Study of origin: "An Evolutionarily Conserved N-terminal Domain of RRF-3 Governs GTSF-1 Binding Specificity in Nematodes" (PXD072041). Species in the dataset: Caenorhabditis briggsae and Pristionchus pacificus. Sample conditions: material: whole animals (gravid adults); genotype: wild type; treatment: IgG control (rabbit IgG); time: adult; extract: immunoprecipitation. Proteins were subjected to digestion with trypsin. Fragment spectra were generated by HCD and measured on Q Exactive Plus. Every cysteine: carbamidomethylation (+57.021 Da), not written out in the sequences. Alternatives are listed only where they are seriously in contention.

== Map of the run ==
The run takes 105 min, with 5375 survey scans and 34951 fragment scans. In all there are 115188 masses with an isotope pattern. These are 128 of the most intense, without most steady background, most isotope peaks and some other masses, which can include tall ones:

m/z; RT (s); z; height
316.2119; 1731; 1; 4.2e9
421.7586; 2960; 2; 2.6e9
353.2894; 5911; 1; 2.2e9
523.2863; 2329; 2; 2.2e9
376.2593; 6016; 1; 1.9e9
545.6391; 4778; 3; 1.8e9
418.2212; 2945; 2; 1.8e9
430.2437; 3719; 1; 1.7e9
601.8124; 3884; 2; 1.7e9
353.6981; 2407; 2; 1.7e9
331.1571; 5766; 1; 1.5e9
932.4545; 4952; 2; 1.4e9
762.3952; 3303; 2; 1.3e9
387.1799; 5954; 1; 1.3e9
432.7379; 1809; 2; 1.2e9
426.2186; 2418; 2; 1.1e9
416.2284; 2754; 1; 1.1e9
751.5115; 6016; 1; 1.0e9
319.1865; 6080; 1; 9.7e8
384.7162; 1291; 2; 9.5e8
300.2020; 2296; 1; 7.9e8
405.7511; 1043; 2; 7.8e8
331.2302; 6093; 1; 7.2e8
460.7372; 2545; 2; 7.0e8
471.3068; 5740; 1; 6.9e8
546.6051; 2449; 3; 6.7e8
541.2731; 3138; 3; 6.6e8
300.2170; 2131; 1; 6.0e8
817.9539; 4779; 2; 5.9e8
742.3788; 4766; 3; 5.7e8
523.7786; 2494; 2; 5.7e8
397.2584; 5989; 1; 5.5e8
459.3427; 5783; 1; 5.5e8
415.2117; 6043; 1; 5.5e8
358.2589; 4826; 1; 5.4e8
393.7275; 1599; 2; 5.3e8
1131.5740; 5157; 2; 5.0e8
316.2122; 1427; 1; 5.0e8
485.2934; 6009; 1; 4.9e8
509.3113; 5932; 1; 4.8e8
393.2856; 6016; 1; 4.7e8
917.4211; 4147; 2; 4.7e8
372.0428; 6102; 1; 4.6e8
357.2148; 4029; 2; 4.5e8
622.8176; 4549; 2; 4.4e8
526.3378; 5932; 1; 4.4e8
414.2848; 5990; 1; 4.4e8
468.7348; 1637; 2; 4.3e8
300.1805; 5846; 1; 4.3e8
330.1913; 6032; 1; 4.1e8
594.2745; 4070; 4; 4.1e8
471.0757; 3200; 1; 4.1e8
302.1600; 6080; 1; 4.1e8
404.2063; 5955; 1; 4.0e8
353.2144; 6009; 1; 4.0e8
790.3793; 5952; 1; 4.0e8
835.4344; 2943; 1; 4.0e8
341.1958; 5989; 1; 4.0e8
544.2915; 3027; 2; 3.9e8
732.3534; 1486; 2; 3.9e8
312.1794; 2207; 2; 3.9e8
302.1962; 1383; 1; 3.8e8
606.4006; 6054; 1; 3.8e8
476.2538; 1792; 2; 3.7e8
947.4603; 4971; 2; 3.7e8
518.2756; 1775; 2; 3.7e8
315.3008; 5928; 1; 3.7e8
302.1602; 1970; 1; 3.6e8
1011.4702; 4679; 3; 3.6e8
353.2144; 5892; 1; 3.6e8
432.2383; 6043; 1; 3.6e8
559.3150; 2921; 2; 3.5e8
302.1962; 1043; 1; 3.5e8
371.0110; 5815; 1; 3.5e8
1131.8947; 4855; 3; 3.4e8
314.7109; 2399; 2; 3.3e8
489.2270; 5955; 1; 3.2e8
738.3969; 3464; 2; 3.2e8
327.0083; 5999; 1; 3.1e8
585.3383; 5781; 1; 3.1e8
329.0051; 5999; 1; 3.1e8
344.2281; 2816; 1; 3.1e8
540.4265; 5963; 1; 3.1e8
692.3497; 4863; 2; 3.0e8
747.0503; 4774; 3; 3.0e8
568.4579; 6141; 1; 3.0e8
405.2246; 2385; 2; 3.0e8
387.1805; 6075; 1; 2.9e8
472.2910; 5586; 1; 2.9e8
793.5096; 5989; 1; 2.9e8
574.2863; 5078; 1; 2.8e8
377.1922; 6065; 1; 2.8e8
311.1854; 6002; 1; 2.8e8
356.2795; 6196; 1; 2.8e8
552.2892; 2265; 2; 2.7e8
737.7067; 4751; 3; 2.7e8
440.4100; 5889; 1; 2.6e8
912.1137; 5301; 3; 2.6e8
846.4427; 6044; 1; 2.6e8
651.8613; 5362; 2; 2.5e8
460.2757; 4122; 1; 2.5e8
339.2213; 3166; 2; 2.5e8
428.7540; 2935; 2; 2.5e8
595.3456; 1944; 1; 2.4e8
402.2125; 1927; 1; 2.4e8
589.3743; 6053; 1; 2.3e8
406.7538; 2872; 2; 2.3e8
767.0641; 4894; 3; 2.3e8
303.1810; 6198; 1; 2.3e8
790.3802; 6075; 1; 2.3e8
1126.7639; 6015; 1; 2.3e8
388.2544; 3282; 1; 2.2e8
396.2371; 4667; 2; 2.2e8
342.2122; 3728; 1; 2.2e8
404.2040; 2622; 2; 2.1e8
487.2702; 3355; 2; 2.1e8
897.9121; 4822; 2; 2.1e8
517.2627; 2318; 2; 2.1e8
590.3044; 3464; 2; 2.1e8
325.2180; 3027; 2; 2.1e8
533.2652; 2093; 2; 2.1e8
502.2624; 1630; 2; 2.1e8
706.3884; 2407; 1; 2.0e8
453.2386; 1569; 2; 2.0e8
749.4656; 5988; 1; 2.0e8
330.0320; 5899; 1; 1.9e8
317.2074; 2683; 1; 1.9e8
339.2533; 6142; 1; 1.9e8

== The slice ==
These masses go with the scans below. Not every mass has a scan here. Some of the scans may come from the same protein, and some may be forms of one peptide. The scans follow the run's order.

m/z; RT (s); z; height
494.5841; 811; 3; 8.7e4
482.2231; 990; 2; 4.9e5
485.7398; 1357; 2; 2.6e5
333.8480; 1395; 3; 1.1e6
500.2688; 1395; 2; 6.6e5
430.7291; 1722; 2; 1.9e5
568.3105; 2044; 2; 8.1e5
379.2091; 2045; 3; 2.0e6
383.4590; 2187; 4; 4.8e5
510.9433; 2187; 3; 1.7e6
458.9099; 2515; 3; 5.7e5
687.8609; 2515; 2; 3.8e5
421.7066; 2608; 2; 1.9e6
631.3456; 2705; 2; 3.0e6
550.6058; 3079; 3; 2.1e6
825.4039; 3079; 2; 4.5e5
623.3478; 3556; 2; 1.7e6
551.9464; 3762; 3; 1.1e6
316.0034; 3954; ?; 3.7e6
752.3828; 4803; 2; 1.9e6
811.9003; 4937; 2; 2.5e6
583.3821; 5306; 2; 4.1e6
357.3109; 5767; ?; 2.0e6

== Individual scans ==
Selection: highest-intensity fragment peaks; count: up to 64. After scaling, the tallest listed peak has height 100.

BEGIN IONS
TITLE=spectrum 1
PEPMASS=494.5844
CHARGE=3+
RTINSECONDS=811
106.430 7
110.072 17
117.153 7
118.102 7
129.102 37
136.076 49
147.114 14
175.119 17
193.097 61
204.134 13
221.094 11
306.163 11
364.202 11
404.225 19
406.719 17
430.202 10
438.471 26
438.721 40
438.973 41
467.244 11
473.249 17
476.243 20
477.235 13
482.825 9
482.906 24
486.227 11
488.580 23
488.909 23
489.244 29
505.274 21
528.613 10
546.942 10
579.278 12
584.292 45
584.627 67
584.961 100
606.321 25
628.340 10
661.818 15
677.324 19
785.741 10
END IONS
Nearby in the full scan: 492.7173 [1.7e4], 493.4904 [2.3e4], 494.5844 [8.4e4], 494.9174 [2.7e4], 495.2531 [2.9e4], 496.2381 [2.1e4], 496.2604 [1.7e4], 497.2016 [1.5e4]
Possible sequences: {"KLRDDTM[Oxidation]TTTQR": "very likely"}
Protein: Gei-15 (WBGene00109944, A0A2A6CUN6, Pristionchus pacificus)
Assignments: 438.721 b7 2+, 489.244 b8 2+, 606.321 y5, 488.909 parent-NH3 3+, 488.580 parent-H2O 3+, 505.274 y4, 404.225 y3, 677.324 y11 2+, 175.119 y1, 473.249 parent-CH4SO 3+, 306.163 b5-NH3 2+, 430.202 b7-NH3 2+, 628.340 b5

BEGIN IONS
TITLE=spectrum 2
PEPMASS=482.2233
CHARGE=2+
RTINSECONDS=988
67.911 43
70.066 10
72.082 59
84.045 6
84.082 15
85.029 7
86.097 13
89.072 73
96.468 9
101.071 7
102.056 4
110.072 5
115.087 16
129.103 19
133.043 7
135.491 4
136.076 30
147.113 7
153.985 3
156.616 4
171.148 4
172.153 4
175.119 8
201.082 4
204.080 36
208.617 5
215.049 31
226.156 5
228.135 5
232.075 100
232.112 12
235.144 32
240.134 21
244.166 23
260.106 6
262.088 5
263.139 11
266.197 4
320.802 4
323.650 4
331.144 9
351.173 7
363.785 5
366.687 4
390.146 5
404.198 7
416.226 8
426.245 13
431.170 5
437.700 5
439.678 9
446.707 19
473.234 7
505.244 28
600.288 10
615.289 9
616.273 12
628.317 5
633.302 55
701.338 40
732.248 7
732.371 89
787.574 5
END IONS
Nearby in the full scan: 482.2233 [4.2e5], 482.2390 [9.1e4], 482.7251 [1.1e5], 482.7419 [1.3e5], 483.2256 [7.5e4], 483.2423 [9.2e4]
Possible sequences: {"ACVQTCPK": "near certain"}
Protein: Cct-8 (WBGene00280215, A0A2A6CM09, Pristionchus pacificus)
Assignments: 232.075 b2, 732.371 y6, 72.082 Imm-V, 633.302 y5, 204.080 a2, 505.244 y4, 244.166 y2, 129.103 y1-H2O, 446.707 y7 2+, 84.082 Imm-K-NH3, 616.273 y5-NH3, 232.112 internal CV-CO, 70.066 Imm-P, 331.144 b3, 615.289 y5-H2O, 404.198 y3, 147.113 y1, 101.071 Imm-Q, 133.043 Imm-C(cam), 260.106 internal CV, 84.045 Imm-Q-NH3, 228.135 internal VQ, 437.700 y7-H2O 2+, 262.088 internal TC, 390.146 internal QTC, 226.156 y2-H2O, 366.687 y6 2+

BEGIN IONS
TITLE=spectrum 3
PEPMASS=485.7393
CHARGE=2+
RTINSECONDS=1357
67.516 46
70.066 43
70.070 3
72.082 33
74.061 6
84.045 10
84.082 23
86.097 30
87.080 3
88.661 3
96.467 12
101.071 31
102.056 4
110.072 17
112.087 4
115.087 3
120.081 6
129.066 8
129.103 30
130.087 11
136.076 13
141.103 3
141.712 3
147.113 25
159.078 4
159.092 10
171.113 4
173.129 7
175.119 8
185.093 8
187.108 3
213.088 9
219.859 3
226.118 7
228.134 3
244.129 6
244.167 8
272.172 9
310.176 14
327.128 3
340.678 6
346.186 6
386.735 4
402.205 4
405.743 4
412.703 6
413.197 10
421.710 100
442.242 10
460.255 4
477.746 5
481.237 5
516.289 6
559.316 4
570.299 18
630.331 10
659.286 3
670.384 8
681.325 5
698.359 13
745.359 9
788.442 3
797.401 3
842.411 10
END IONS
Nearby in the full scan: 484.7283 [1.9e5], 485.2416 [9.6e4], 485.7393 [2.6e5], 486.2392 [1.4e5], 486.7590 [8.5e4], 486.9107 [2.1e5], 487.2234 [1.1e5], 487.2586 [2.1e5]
Possible sequences: {"GAPDNGLGNR": "very likely"}
Protein: Gei-15 (WBGene00109944, A0A2A6CUN6, Pristionchus pacificus)
Assignments: 421.710 y8 2+, 70.066 Imm-P, 101.071 a2, 86.097 Imm-L/I, 413.197 y8-NH3 2+, 442.242 y4-NH3, 842.411 y8, 630.331 y6, 213.088 internal PD, 745.359 y7, 175.119 y1, 185.093 internal PD-CO, 129.066 b2, 226.118 b3, 346.186 y3, 412.703 y8-H2O 2+, 516.289 y5, 112.087 Imm-R-NH3, 171.113 internal GL, 228.134 internal GLG, 327.128 internal PDN

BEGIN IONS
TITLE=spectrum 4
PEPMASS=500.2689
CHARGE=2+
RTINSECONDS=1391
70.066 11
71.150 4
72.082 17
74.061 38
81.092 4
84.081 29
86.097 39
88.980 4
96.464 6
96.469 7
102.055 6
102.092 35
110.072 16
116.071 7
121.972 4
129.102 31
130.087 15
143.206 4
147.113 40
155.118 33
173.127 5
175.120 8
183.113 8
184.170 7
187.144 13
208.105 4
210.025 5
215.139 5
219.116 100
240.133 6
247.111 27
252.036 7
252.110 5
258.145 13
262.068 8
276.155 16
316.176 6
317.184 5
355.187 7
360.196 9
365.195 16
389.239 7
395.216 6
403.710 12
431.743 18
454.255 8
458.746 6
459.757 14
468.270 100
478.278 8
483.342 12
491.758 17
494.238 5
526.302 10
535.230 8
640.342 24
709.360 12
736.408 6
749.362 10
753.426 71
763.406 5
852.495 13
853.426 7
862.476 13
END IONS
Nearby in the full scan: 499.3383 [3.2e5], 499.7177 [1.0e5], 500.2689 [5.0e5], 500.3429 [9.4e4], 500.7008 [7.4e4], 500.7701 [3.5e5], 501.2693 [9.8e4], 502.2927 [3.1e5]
Possible sequences: {"M[Oxidation]VINHIEK": "near certain"}
Protein: Cct-8 (WBGene00280215, A0A2A6CM09, Pristionchus pacificus)
Assignments: 219.116 a2, 468.270 parent-CH4SO 2+, 753.426 y6, 147.113 y1, 86.097 Imm-L/I, 129.102 y1-H2O, 84.081 Imm-K-NH3, 247.111 b2, 640.342 y5, 72.082 Imm-V, 491.758 parent-NH3 2+, 110.072 Imm-H, 276.155 y2, 365.195 internal INH, 130.087 y1-NH3, 258.145 y2-H2O, 852.495 y7, 526.302 y4, 360.196 b3, 478.278 internal INHI, 183.113 b2-CH4SO, 853.426 b7, 389.239 y3, 102.055 Imm-E, 494.238 internal NHIE, 252.110 internal NH

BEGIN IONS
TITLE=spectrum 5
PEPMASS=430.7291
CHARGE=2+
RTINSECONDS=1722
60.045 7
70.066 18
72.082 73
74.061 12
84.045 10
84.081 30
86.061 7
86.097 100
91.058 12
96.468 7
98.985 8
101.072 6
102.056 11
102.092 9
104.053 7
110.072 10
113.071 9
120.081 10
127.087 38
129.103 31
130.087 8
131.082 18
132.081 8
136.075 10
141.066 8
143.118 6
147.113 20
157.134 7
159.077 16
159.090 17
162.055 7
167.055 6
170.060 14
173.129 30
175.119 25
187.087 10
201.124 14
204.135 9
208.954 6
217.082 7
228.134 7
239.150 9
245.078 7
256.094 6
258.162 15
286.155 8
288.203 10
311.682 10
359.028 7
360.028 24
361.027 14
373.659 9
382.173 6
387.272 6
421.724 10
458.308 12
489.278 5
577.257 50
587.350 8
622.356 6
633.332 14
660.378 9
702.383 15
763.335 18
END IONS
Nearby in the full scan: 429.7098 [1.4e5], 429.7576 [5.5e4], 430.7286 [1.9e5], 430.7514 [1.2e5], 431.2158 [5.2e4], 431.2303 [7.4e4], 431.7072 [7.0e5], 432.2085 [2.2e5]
Possible sequences: {"GTDEAVIR": "very likely"}
Protein: Cct-8 (WBGene00280215, A0A2A6CM09, Pristionchus pacificus)
Assignments: 86.097 Imm-L/I, 72.082 Imm-V, 175.119 y1, 131.082 a2, 159.077 b2, 702.383 y6, 74.061 Imm-T, 458.308 y4, 102.056 Imm-E, 421.724 parent-H2O 2+, 84.045 Imm-E-H2O, 288.203 y2, 141.066 b2-H2O, 587.350 y5, 387.272 y3, 256.094 b3-H2O

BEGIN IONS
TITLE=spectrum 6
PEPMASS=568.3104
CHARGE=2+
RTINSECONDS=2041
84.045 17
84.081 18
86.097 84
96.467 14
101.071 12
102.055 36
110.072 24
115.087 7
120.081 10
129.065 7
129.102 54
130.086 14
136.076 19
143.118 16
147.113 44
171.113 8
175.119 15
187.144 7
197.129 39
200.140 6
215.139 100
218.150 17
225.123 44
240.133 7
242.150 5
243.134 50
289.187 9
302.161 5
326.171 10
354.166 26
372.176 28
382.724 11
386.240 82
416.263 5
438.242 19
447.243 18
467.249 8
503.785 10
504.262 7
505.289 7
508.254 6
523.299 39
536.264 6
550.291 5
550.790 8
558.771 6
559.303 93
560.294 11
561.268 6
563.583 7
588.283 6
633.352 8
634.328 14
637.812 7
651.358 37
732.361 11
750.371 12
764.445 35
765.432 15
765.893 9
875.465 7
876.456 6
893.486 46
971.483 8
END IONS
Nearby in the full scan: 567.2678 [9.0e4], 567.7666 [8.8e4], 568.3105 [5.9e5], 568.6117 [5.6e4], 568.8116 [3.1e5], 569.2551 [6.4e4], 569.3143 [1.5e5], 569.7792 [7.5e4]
Possible sequences: {"ELEIQHPAAK": "near certain"}
Protein: Cct-8 (WBGene00280215, A0A2A6CM09, Pristionchus pacificus)
Assignments: 215.139 a2, 559.303 parent-H2O 2+, 86.097 Imm-L/I, 386.240 y4, 129.102 y1-H2O, 243.134 b2, 893.486 y8, 147.113 y1, 225.123 b2-H2O, 523.299 y5, 651.358 y6, 102.055 a1, 764.445 y7, 372.176 b3, 354.166 b3-H2O, 110.072 Imm-H, 438.242 y8-H2O 2+, 84.081 Imm-K-NH3, 447.243 y8 2+, 218.150 y2, 84.045 Imm-E-H2O, 130.086 y1-NH3, 634.328 y6-NH3, 750.371 b6, 101.071 Imm-Q, 382.724 y7 2+, 732.361 b6-H2O, 503.785 y9 2+, 289.187 y3, 467.249 b4-H2O, 971.483 b9-H2O, 240.133 internal PAA, 875.465 y8-H2O, 508.254 internal EIQH, 876.456 y8-NH3, 200.140 y2-H2O, 242.150 internal IQ

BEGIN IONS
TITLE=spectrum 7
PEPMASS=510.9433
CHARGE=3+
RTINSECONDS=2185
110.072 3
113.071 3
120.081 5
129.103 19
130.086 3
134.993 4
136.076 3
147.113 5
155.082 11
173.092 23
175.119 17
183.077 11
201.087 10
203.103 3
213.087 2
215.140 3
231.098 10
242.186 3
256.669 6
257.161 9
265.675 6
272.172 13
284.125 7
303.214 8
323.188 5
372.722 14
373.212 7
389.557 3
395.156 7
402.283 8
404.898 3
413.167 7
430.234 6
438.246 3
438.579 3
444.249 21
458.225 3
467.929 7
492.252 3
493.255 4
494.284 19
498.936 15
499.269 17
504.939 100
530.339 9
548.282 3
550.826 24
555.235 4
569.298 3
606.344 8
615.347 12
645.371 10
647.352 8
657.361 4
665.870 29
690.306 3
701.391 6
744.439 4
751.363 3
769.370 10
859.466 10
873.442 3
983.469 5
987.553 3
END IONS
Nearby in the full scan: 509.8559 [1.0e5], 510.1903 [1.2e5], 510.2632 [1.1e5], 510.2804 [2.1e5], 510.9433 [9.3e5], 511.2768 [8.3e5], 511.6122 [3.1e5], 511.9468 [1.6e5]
Possible sequences: {"EATELKDVDQVKR": "near certain"}
Protein: Cct-8 (WBGene00280215, A0A2A6CM09, Pristionchus pacificus)
Assignments: 504.939 parent-H2O 3+, 665.870 y11 2+, 550.826 y9 2+, 173.092 a2, 444.249 y11 3+, 494.284 y8 2+, 175.119 y1, 372.722 y6 2+, 615.347 y10 2+, 183.077 b2-H2O, 859.466 y7, 201.087 b2, 231.098 internal TE, 645.371 y5, 769.370 b7-H2O, 530.339 y4, 257.161 y4-NH3 2+, 402.283 y3, 606.344 y10-H2O 2+, 303.214 y2, 413.167 b4-H2O, 284.125 b3-H2O, 467.929 y12 3+, 265.675 y4 2+, 430.234 y7 2+, 701.391 y12 2+, 323.188 y5 2+, 983.469 b9-H2O, 744.439 y6, 657.361 y11-NH3 2+, 242.186 internal LK, 203.103 internal TE-CO, 458.225 internal KDVD, 987.553 y8, 213.087 internal TE-H2O

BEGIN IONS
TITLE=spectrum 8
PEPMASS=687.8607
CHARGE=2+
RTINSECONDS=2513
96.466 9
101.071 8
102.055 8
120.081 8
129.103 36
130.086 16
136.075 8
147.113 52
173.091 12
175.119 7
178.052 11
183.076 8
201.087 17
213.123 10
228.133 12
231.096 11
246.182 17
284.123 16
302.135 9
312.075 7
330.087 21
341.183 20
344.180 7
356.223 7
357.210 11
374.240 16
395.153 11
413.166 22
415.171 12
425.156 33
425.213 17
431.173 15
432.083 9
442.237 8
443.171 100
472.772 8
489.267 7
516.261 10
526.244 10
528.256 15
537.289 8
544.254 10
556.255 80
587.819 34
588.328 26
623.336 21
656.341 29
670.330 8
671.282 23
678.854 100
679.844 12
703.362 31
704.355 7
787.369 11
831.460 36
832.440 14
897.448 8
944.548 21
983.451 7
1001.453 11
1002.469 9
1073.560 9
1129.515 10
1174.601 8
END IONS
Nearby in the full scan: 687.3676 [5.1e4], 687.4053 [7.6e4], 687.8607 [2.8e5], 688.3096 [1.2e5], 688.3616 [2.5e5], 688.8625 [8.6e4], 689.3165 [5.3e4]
Compared with scan 7, this peptide measures about 156.10 Da lighter. The peaks in common include that scan's b2. Shifted by that mass: that scan's y2 to 147.113 (y1 here), y3 to 246.182 (y2 here), y4 to 374.240 (y3 here), y5 to 489.267 (y4 here), y6 to 588.328 (y5 here).
Possible sequences: {"EATELKDVDQVK": "near certain"}
Protein: Cct-8 (WBGene00280215, A0A2A6CM09, Pristionchus pacificus)
Assignments: 678.854 parent-H2O 2+, 147.113 y1, 129.103 y1-H2O, 831.460 y7, 587.819 y10 2+, 703.362 y6, 588.328 y5, 413.166 b4-H2O, 944.548 y8, 623.336 y11 2+, 246.182 y2, 201.087 b2, 374.240 y3, 284.123 b3-H2O, 130.086 y1-NH3, 431.173 b4, 173.091 a2, 228.133 internal QV, 231.096 internal TE, 787.369 b7, 357.210 y3-NH3, 1129.515 b10, 526.244 b5-H2O, 544.254 b5, 302.135 b3, 537.289 y9 2+, 472.772 y8 2+, 102.055 a1, 183.076 b2-H2O, 101.071 Imm-Q, 344.180 internal TEL, 983.451 b9-H2O, 489.267 y4

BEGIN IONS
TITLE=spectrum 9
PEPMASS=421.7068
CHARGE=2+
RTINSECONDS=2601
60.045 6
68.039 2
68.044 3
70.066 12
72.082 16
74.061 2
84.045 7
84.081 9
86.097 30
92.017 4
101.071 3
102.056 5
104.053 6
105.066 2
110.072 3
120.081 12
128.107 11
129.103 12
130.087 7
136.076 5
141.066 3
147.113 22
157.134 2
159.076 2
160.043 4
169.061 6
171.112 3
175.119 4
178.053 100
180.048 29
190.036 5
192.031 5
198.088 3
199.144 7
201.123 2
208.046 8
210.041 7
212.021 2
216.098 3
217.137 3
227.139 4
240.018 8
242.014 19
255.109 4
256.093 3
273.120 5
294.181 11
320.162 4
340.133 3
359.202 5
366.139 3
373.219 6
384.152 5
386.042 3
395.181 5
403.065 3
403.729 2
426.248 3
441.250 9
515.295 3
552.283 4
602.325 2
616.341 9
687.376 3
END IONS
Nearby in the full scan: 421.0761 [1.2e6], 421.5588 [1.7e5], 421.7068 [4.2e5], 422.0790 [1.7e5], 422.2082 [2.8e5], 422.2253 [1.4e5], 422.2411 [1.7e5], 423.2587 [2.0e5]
Possible sequences: {"EGSQFFK": "toss-up"}
Protein: Cct-8 (WBGene00280215, A0A2A6CM09, Pristionchus pacificus), if the peptide is right
Assignments: 147.113 y1, 129.103 y1-H2O, 120.081 Imm-F, 294.181 y2, 84.081 Imm-K-NH3, 441.250 y3, 130.087 y1-NH3, 84.045 Imm-E-H2O, 169.061 b2-H2O, 60.045 Imm-S, 384.152 b4-H2O, 102.056 a1, 552.283 y4-NH3, 320.162 y5-NH3 2+, 256.093 b3-H2O, 101.071 Imm-Q, 159.076 a2

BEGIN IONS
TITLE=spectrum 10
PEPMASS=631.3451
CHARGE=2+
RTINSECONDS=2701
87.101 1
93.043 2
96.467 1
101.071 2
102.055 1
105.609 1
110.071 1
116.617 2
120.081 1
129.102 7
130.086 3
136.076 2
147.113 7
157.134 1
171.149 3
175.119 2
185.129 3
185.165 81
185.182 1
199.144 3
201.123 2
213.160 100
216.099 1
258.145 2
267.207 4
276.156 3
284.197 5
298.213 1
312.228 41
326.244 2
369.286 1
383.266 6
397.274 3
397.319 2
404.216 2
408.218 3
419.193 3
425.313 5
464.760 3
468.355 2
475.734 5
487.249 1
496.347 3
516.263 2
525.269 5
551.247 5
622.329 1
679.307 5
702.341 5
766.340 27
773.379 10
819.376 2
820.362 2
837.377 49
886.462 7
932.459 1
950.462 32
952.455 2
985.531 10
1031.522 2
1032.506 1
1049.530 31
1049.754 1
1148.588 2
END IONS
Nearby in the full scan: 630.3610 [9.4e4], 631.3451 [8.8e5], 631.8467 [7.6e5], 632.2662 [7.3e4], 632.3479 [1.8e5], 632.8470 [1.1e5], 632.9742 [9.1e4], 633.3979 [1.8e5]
Possible sequences: {"IVVLASQM[Oxidation]QEK": "near certain"}
Protein: Cct-8 (WBGene00280215, A0A2A6CM09, Pristionchus pacificus)
Assignments: 213.160 b2, 185.165 a2, 837.377 y7, 312.228 b3, 950.462 y8, 1049.530 y9, 766.340 y6, 773.379 y7-CH4SO, 985.531 y9-CH4SO, 129.102 y1-H2O, 147.113 y1, 886.462 y8-CH4SO, 383.266 internal VVLA, 425.313 b4, 525.269 y9 2+, 702.341 y6-CH4SO, 284.197 internal VLA, 551.247 y4, 679.307 y5, 475.734 y8 2+, 419.193 y7 2+, 199.144 internal VV, 496.347 b5, 130.086 y1-NH3, 185.129 internal LA, 276.156 y2, 171.149 internal VV-CO, 101.071 Imm-Q, 397.319 a4, 258.145 y2-H2O, 516.263 y9-H2O 2+, 1148.588 y10, 1031.522 y9-H2O, 468.355 a5, 404.216 y3, 157.134 internal LA-CO, 487.249 y4-CH4SO, 102.055 Imm-E, 932.459 y8-H2O, 216.099 internal SQ, 1032.506 y9-NH3

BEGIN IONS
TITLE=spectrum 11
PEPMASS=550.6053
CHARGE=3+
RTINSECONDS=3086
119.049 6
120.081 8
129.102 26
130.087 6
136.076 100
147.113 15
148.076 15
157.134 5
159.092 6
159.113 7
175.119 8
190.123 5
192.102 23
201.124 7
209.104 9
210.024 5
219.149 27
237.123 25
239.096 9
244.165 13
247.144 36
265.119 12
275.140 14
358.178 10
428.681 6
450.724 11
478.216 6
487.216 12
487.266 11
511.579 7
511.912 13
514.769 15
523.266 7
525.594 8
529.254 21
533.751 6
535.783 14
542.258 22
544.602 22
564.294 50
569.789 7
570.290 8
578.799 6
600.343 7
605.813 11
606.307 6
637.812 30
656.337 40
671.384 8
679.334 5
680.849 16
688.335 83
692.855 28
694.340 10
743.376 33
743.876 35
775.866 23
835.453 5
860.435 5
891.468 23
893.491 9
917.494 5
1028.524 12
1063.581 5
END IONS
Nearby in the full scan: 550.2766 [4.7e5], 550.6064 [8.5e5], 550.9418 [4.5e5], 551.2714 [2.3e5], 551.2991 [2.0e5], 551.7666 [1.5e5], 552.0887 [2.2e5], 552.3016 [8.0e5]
Possible sequences: {"YTDIQHGYAITNPR picked at isotope +1": "very likely"}
Protein: Gei-15 (WBGene00109944, A0A2A6CUN6, Pristionchus pacificus)
Assignments: 136.076 Imm-Y, 743.876 y13 2+ 13C, 743.376 y13 2+, 692.855 y12 2+, 237.123 a2, 891.468 y8, 544.602 parent-NH3 3+, 514.769 y9 2+, 265.119 b2, 1028.524 y9, 487.266 y4, 671.384 y6, 175.119 y1, 570.290 y10-NH3 2+, 600.343 y5, 569.789 y10-H2O 2+, 578.799 y10 2+

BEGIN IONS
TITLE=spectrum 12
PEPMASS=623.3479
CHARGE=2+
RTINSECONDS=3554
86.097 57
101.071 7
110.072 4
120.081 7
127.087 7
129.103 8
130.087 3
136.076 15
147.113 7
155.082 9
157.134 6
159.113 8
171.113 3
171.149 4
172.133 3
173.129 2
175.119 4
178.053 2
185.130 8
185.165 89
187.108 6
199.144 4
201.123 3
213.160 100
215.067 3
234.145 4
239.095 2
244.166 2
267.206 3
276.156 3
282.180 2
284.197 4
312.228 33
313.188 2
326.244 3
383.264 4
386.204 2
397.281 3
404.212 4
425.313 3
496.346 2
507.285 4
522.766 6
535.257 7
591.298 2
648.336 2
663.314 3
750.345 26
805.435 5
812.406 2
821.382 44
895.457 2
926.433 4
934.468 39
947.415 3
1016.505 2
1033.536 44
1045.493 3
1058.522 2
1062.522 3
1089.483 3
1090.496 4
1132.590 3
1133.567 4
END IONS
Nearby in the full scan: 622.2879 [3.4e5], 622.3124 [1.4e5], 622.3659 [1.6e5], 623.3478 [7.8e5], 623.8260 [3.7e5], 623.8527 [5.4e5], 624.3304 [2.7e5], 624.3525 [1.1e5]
Relative to scan 10, the neutral mass is about 15.99 Da lighter. The peaks in common include scan 10's b2, b3, b4, b5, y1, y2 and y3. Moved by the same mass: that scan's y4 to 535.257, y5 to 663.314, y6 to 750.345, y7 to 821.382, y8 to 934.468.
Possible sequences: {"IVVLASQMQEK": "near certain"}
Protein: Cct-8 (WBGene00280215, A0A2A6CM09, Pristionchus pacificus)
Assignments: 213.160 b2, 185.165 a2, 86.097 Imm-L/I, 1033.536 y9, 821.382 y7, 934.468 y8, 312.228 b3, 750.345 y6, 129.103 y1-H2O, 147.113 y1, 535.257 y4, 101.071 Imm-Q, 284.197 internal VLA, 404.212 y3, 383.264 internal VVLA, 171.149 internal VV-CO, 199.144 internal VV, 130.087 y1-NH3, 663.314 y5, 276.156 y2, 425.313 b4, 496.346 b5, 386.204 y3-H2O, 1016.505 y9-NH3
Likely co-fragmented peptide: IAQETLDELSK [z=2] - 185.130 b2, 234.145 y2, 313.188 b3, 591.298 y5, 805.435 y7, 1133.567 y10

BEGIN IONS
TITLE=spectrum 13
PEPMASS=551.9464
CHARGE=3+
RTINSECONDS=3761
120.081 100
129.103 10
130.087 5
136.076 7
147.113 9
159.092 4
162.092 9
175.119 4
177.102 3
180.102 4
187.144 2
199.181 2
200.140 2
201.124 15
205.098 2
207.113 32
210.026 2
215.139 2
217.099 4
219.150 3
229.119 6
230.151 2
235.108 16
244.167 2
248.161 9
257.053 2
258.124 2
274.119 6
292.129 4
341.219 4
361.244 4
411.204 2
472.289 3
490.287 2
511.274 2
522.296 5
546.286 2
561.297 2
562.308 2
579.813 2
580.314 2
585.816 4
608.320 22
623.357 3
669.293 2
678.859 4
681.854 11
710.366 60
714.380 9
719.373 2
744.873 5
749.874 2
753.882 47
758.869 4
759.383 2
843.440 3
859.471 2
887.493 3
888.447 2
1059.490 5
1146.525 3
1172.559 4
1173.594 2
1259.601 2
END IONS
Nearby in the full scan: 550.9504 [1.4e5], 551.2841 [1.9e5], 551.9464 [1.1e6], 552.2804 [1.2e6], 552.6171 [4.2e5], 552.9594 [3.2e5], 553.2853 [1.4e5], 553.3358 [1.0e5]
Possible sequences: {"FSGFGDRPGSGVELTK": "near certain"}
Protein: Gei-15 (WBGene00109944, A0A2A6CUN6, Pristionchus pacificus)
Assignments: 120.081 Imm-F, 710.366 y14 2+, 753.882 y15 2+, 207.113 a2, 608.320 y12 2+, 235.108 b2, 201.124 internal VE-CO, 681.854 y13 2+, 129.103 y1-H2O, 248.161 y2, 147.113 y1, 274.119 b3-H2O, 229.119 internal VE, 744.873 y15-H2O 2+, 130.087 y1-NH3, 522.296 y10 2+, 361.244 y3, 217.099 b2-H2O, 292.129 b3, 177.102 internal GF-CO, 1146.525 b12-H2O, 215.139 internal LT, 490.287 y4, 580.314 y11 2+ 13C, 230.151 y2-H2O, 205.098 internal GF, 187.144 internal LT-CO, 579.813 y11 2+

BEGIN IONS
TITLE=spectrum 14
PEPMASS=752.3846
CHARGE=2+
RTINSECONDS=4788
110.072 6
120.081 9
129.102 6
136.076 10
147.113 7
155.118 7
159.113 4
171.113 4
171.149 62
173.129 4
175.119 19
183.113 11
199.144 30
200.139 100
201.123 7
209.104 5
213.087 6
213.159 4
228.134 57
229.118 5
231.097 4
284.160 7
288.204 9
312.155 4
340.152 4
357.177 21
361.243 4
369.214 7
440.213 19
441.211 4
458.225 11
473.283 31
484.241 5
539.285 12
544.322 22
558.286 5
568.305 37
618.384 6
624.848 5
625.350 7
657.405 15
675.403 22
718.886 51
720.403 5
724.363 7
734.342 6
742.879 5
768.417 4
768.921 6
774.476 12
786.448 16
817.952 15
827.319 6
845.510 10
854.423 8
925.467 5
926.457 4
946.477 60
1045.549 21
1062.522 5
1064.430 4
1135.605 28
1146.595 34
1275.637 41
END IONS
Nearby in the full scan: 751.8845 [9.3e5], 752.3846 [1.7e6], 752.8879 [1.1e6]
Possible sequences: {"NIETVCELAGQIR picked at isotope +1": "near certain"}
Protein: Cct-8 (WBGene00280215, A0A2A6CM09, Pristionchus pacificus)
Assignments: 200.139 a2, 946.477 y8, 228.134 b2, 1275.637 y11, 1146.595 y10, 473.283 y4, 544.322 y5, 357.177 b3, 1045.549 y9, 440.213 b4-H2O, 175.119 y1, 786.448 y7, 657.405 y6, 539.285 b5-H2O, 458.225 b4, 183.113 internal TV-H2O, 288.204 y2, 201.123 internal TV, 213.087 internal ET-H2O, 742.879 parent-H2O 2+, 231.097 internal ET, 340.152 b3-NH3, 173.129 internal TV-CO

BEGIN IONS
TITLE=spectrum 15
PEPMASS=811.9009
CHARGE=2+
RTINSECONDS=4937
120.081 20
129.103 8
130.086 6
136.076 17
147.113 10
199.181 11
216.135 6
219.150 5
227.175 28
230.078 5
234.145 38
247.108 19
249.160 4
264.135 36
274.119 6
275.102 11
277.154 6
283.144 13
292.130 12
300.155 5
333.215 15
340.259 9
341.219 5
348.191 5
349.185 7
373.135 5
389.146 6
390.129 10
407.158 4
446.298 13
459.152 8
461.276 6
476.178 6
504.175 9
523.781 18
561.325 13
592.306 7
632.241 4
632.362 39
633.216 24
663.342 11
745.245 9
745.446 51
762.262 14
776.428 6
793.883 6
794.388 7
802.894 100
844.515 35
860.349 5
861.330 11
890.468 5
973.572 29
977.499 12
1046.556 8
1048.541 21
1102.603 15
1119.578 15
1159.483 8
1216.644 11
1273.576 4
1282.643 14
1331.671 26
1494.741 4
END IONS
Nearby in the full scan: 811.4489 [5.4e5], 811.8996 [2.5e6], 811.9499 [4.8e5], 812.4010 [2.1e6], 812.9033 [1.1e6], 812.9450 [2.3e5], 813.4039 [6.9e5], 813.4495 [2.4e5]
Possible sequences: {"QYDNEEVIADLVSK": "near certain"}
Protein: Cct-8 (WBGene00280215, A0A2A6CM09, Pristionchus pacificus)
Assignments: 802.894 parent-H2O 2+, 745.446 y7, 632.362 y6, 234.145 y2, 264.135 a2, 844.515 y8, 1331.671 y12, 633.216 b5-NH3, 136.076 Imm-Y, 1102.603 y10, 333.215 y3, 762.262 b6-NH3, 446.298 y4, 561.325 y5, 292.130 b2, 861.330 b7-NH3, 275.102 b2-NH3, 1216.644 y11, 147.113 y1, 390.129 b3-NH3, 504.175 b4-NH3, 129.103 y1-H2O, 1159.483 b10-H2O, 389.146 b3-H2O, 130.086 y1-NH3, 216.135 y2-H2O, 274.119 b2-H2O, 230.078 internal DN, 373.135 internal NEE, 860.349 b7-H2O, 300.155 internal IAD, 1494.741 y13, 407.158 b3

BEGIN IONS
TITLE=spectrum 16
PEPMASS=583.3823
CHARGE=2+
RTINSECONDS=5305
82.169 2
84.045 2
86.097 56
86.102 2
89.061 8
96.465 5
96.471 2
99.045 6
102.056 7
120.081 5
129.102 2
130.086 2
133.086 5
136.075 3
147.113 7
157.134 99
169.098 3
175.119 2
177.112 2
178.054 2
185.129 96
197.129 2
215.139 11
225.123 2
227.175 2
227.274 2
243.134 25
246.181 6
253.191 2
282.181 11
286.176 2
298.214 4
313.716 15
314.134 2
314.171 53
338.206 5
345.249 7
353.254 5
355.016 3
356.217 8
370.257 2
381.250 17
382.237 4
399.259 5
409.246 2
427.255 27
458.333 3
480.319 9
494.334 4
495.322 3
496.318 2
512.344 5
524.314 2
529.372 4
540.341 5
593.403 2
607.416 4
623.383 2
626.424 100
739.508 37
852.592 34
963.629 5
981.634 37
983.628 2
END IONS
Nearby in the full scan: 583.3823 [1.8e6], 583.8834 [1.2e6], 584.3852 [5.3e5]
Possible sequences: {"ALELLPALVVK": "near certain"}
Protein: Cct-8 (WBGene00280215, A0A2A6CM09, Pristionchus pacificus)
Assignments: 626.424 y6, 157.134 a2, 185.129 b2, 86.097 Imm-L/I, 314.171 b3, 739.508 y7, 981.634 y9, 852.592 y8, 427.255 b4, 243.134 internal LE, 381.250 internal PALV, 313.716 y6 2+, 282.181 internal LPA, 215.139 internal LE-CO, 480.319 internal PALVV, 356.217 internal LEL, 102.056 Imm-E, 345.249 y3, 147.113 y1, 246.181 y2, 512.344 y5-NH3, 399.259 a4, 540.341 b5, 963.629 y9-H2O, 338.206 internal LEL-H2O, 529.372 y5, 458.333 y4, 169.098 internal PA, 370.257 y7 2+, 84.045 Imm-E-H2O, 225.123 internal LE-H2O, 409.246 b4-H2O, 129.102 y1-H2O, 286.176 a3, 130.086 y1-NH3, 227.175 internal LL

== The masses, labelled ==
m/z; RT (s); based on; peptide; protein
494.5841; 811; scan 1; KLRDDTM[Oxidation]TTTQR; Gei-15 (A0A2A6CUN6)
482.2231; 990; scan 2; ACVQTCPK; Cct-8 (A0A2A6CM09)
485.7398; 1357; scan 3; GAPDNGLGNR; Gei-15 (A0A2A6CUN6)
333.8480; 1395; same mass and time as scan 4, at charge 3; M[Oxidation]VINHIEK; Cct-8 (A0A2A6CM09)
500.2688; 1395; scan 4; M[Oxidation]VINHIEK; Cct-8 (A0A2A6CM09)
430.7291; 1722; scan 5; GTDEAVIR; Cct-8 (A0A2A6CM09)
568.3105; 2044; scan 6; ELEIQHPAAK; Cct-8 (A0A2A6CM09)
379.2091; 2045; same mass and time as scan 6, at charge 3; ELEIQHPAAK; Cct-8 (A0A2A6CM09)
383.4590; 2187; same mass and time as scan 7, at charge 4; EATELKDVDQVKR; Cct-8 (A0A2A6CM09)
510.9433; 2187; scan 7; EATELKDVDQVKR; Cct-8 (A0A2A6CM09)
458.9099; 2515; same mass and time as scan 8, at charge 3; EATELKDVDQVK; Cct-8 (A0A2A6CM09)
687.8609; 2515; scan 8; EATELKDVDQVK; Cct-8 (A0A2A6CM09)
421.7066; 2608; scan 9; EGSQFFK (only a guess); Cct-8 (A0A2A6CM09), if the peptide is right
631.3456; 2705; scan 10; IVVLASQM[Oxidation]QEK; Cct-8 (A0A2A6CM09)
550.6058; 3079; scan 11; YTDIQHGYAITNPR picked at isotope +1; Gei-15 (A0A2A6CUN6)
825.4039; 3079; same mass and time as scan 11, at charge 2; YTDIQHGYAITNPR picked at isotope +1; Gei-15 (A0A2A6CUN6)
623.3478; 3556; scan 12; IVVLASQMQEK; Cct-8 (A0A2A6CM09)
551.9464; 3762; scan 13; FSGFGDRPGSGVELTK; Gei-15 (A0A2A6CUN6)
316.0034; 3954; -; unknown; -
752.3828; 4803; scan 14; NIETVCELAGQIR picked at isotope +1; Cct-8 (A0A2A6CM09)
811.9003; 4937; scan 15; QYDNEEVIADLVSK; Cct-8 (A0A2A6CM09)
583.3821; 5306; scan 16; ALELLPALVVK; Cct-8 (A0A2A6CM09)
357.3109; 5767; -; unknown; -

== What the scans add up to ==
- Scans 1, 3, 11 and 13: 4 peptides of Gei-15 (WBGene00109944, A0A2A6CUN6, Pristionchus pacificus). These scans cover residues 267-282, 429-438, 467-480 and 558-569 of its 625 residues.
- Scans 2, 4, 5, 6, 7, 8, 10, 12, 14, 15 and 16: 10 peptides of Cct-8 (WBGene00280215, A0A2A6CM09, Pristionchus pacificus). These scans cover residues 23-43, 54-61, 74-94, 150-173 and 183-204 of its 220 residues. Scan 9 may belong here too.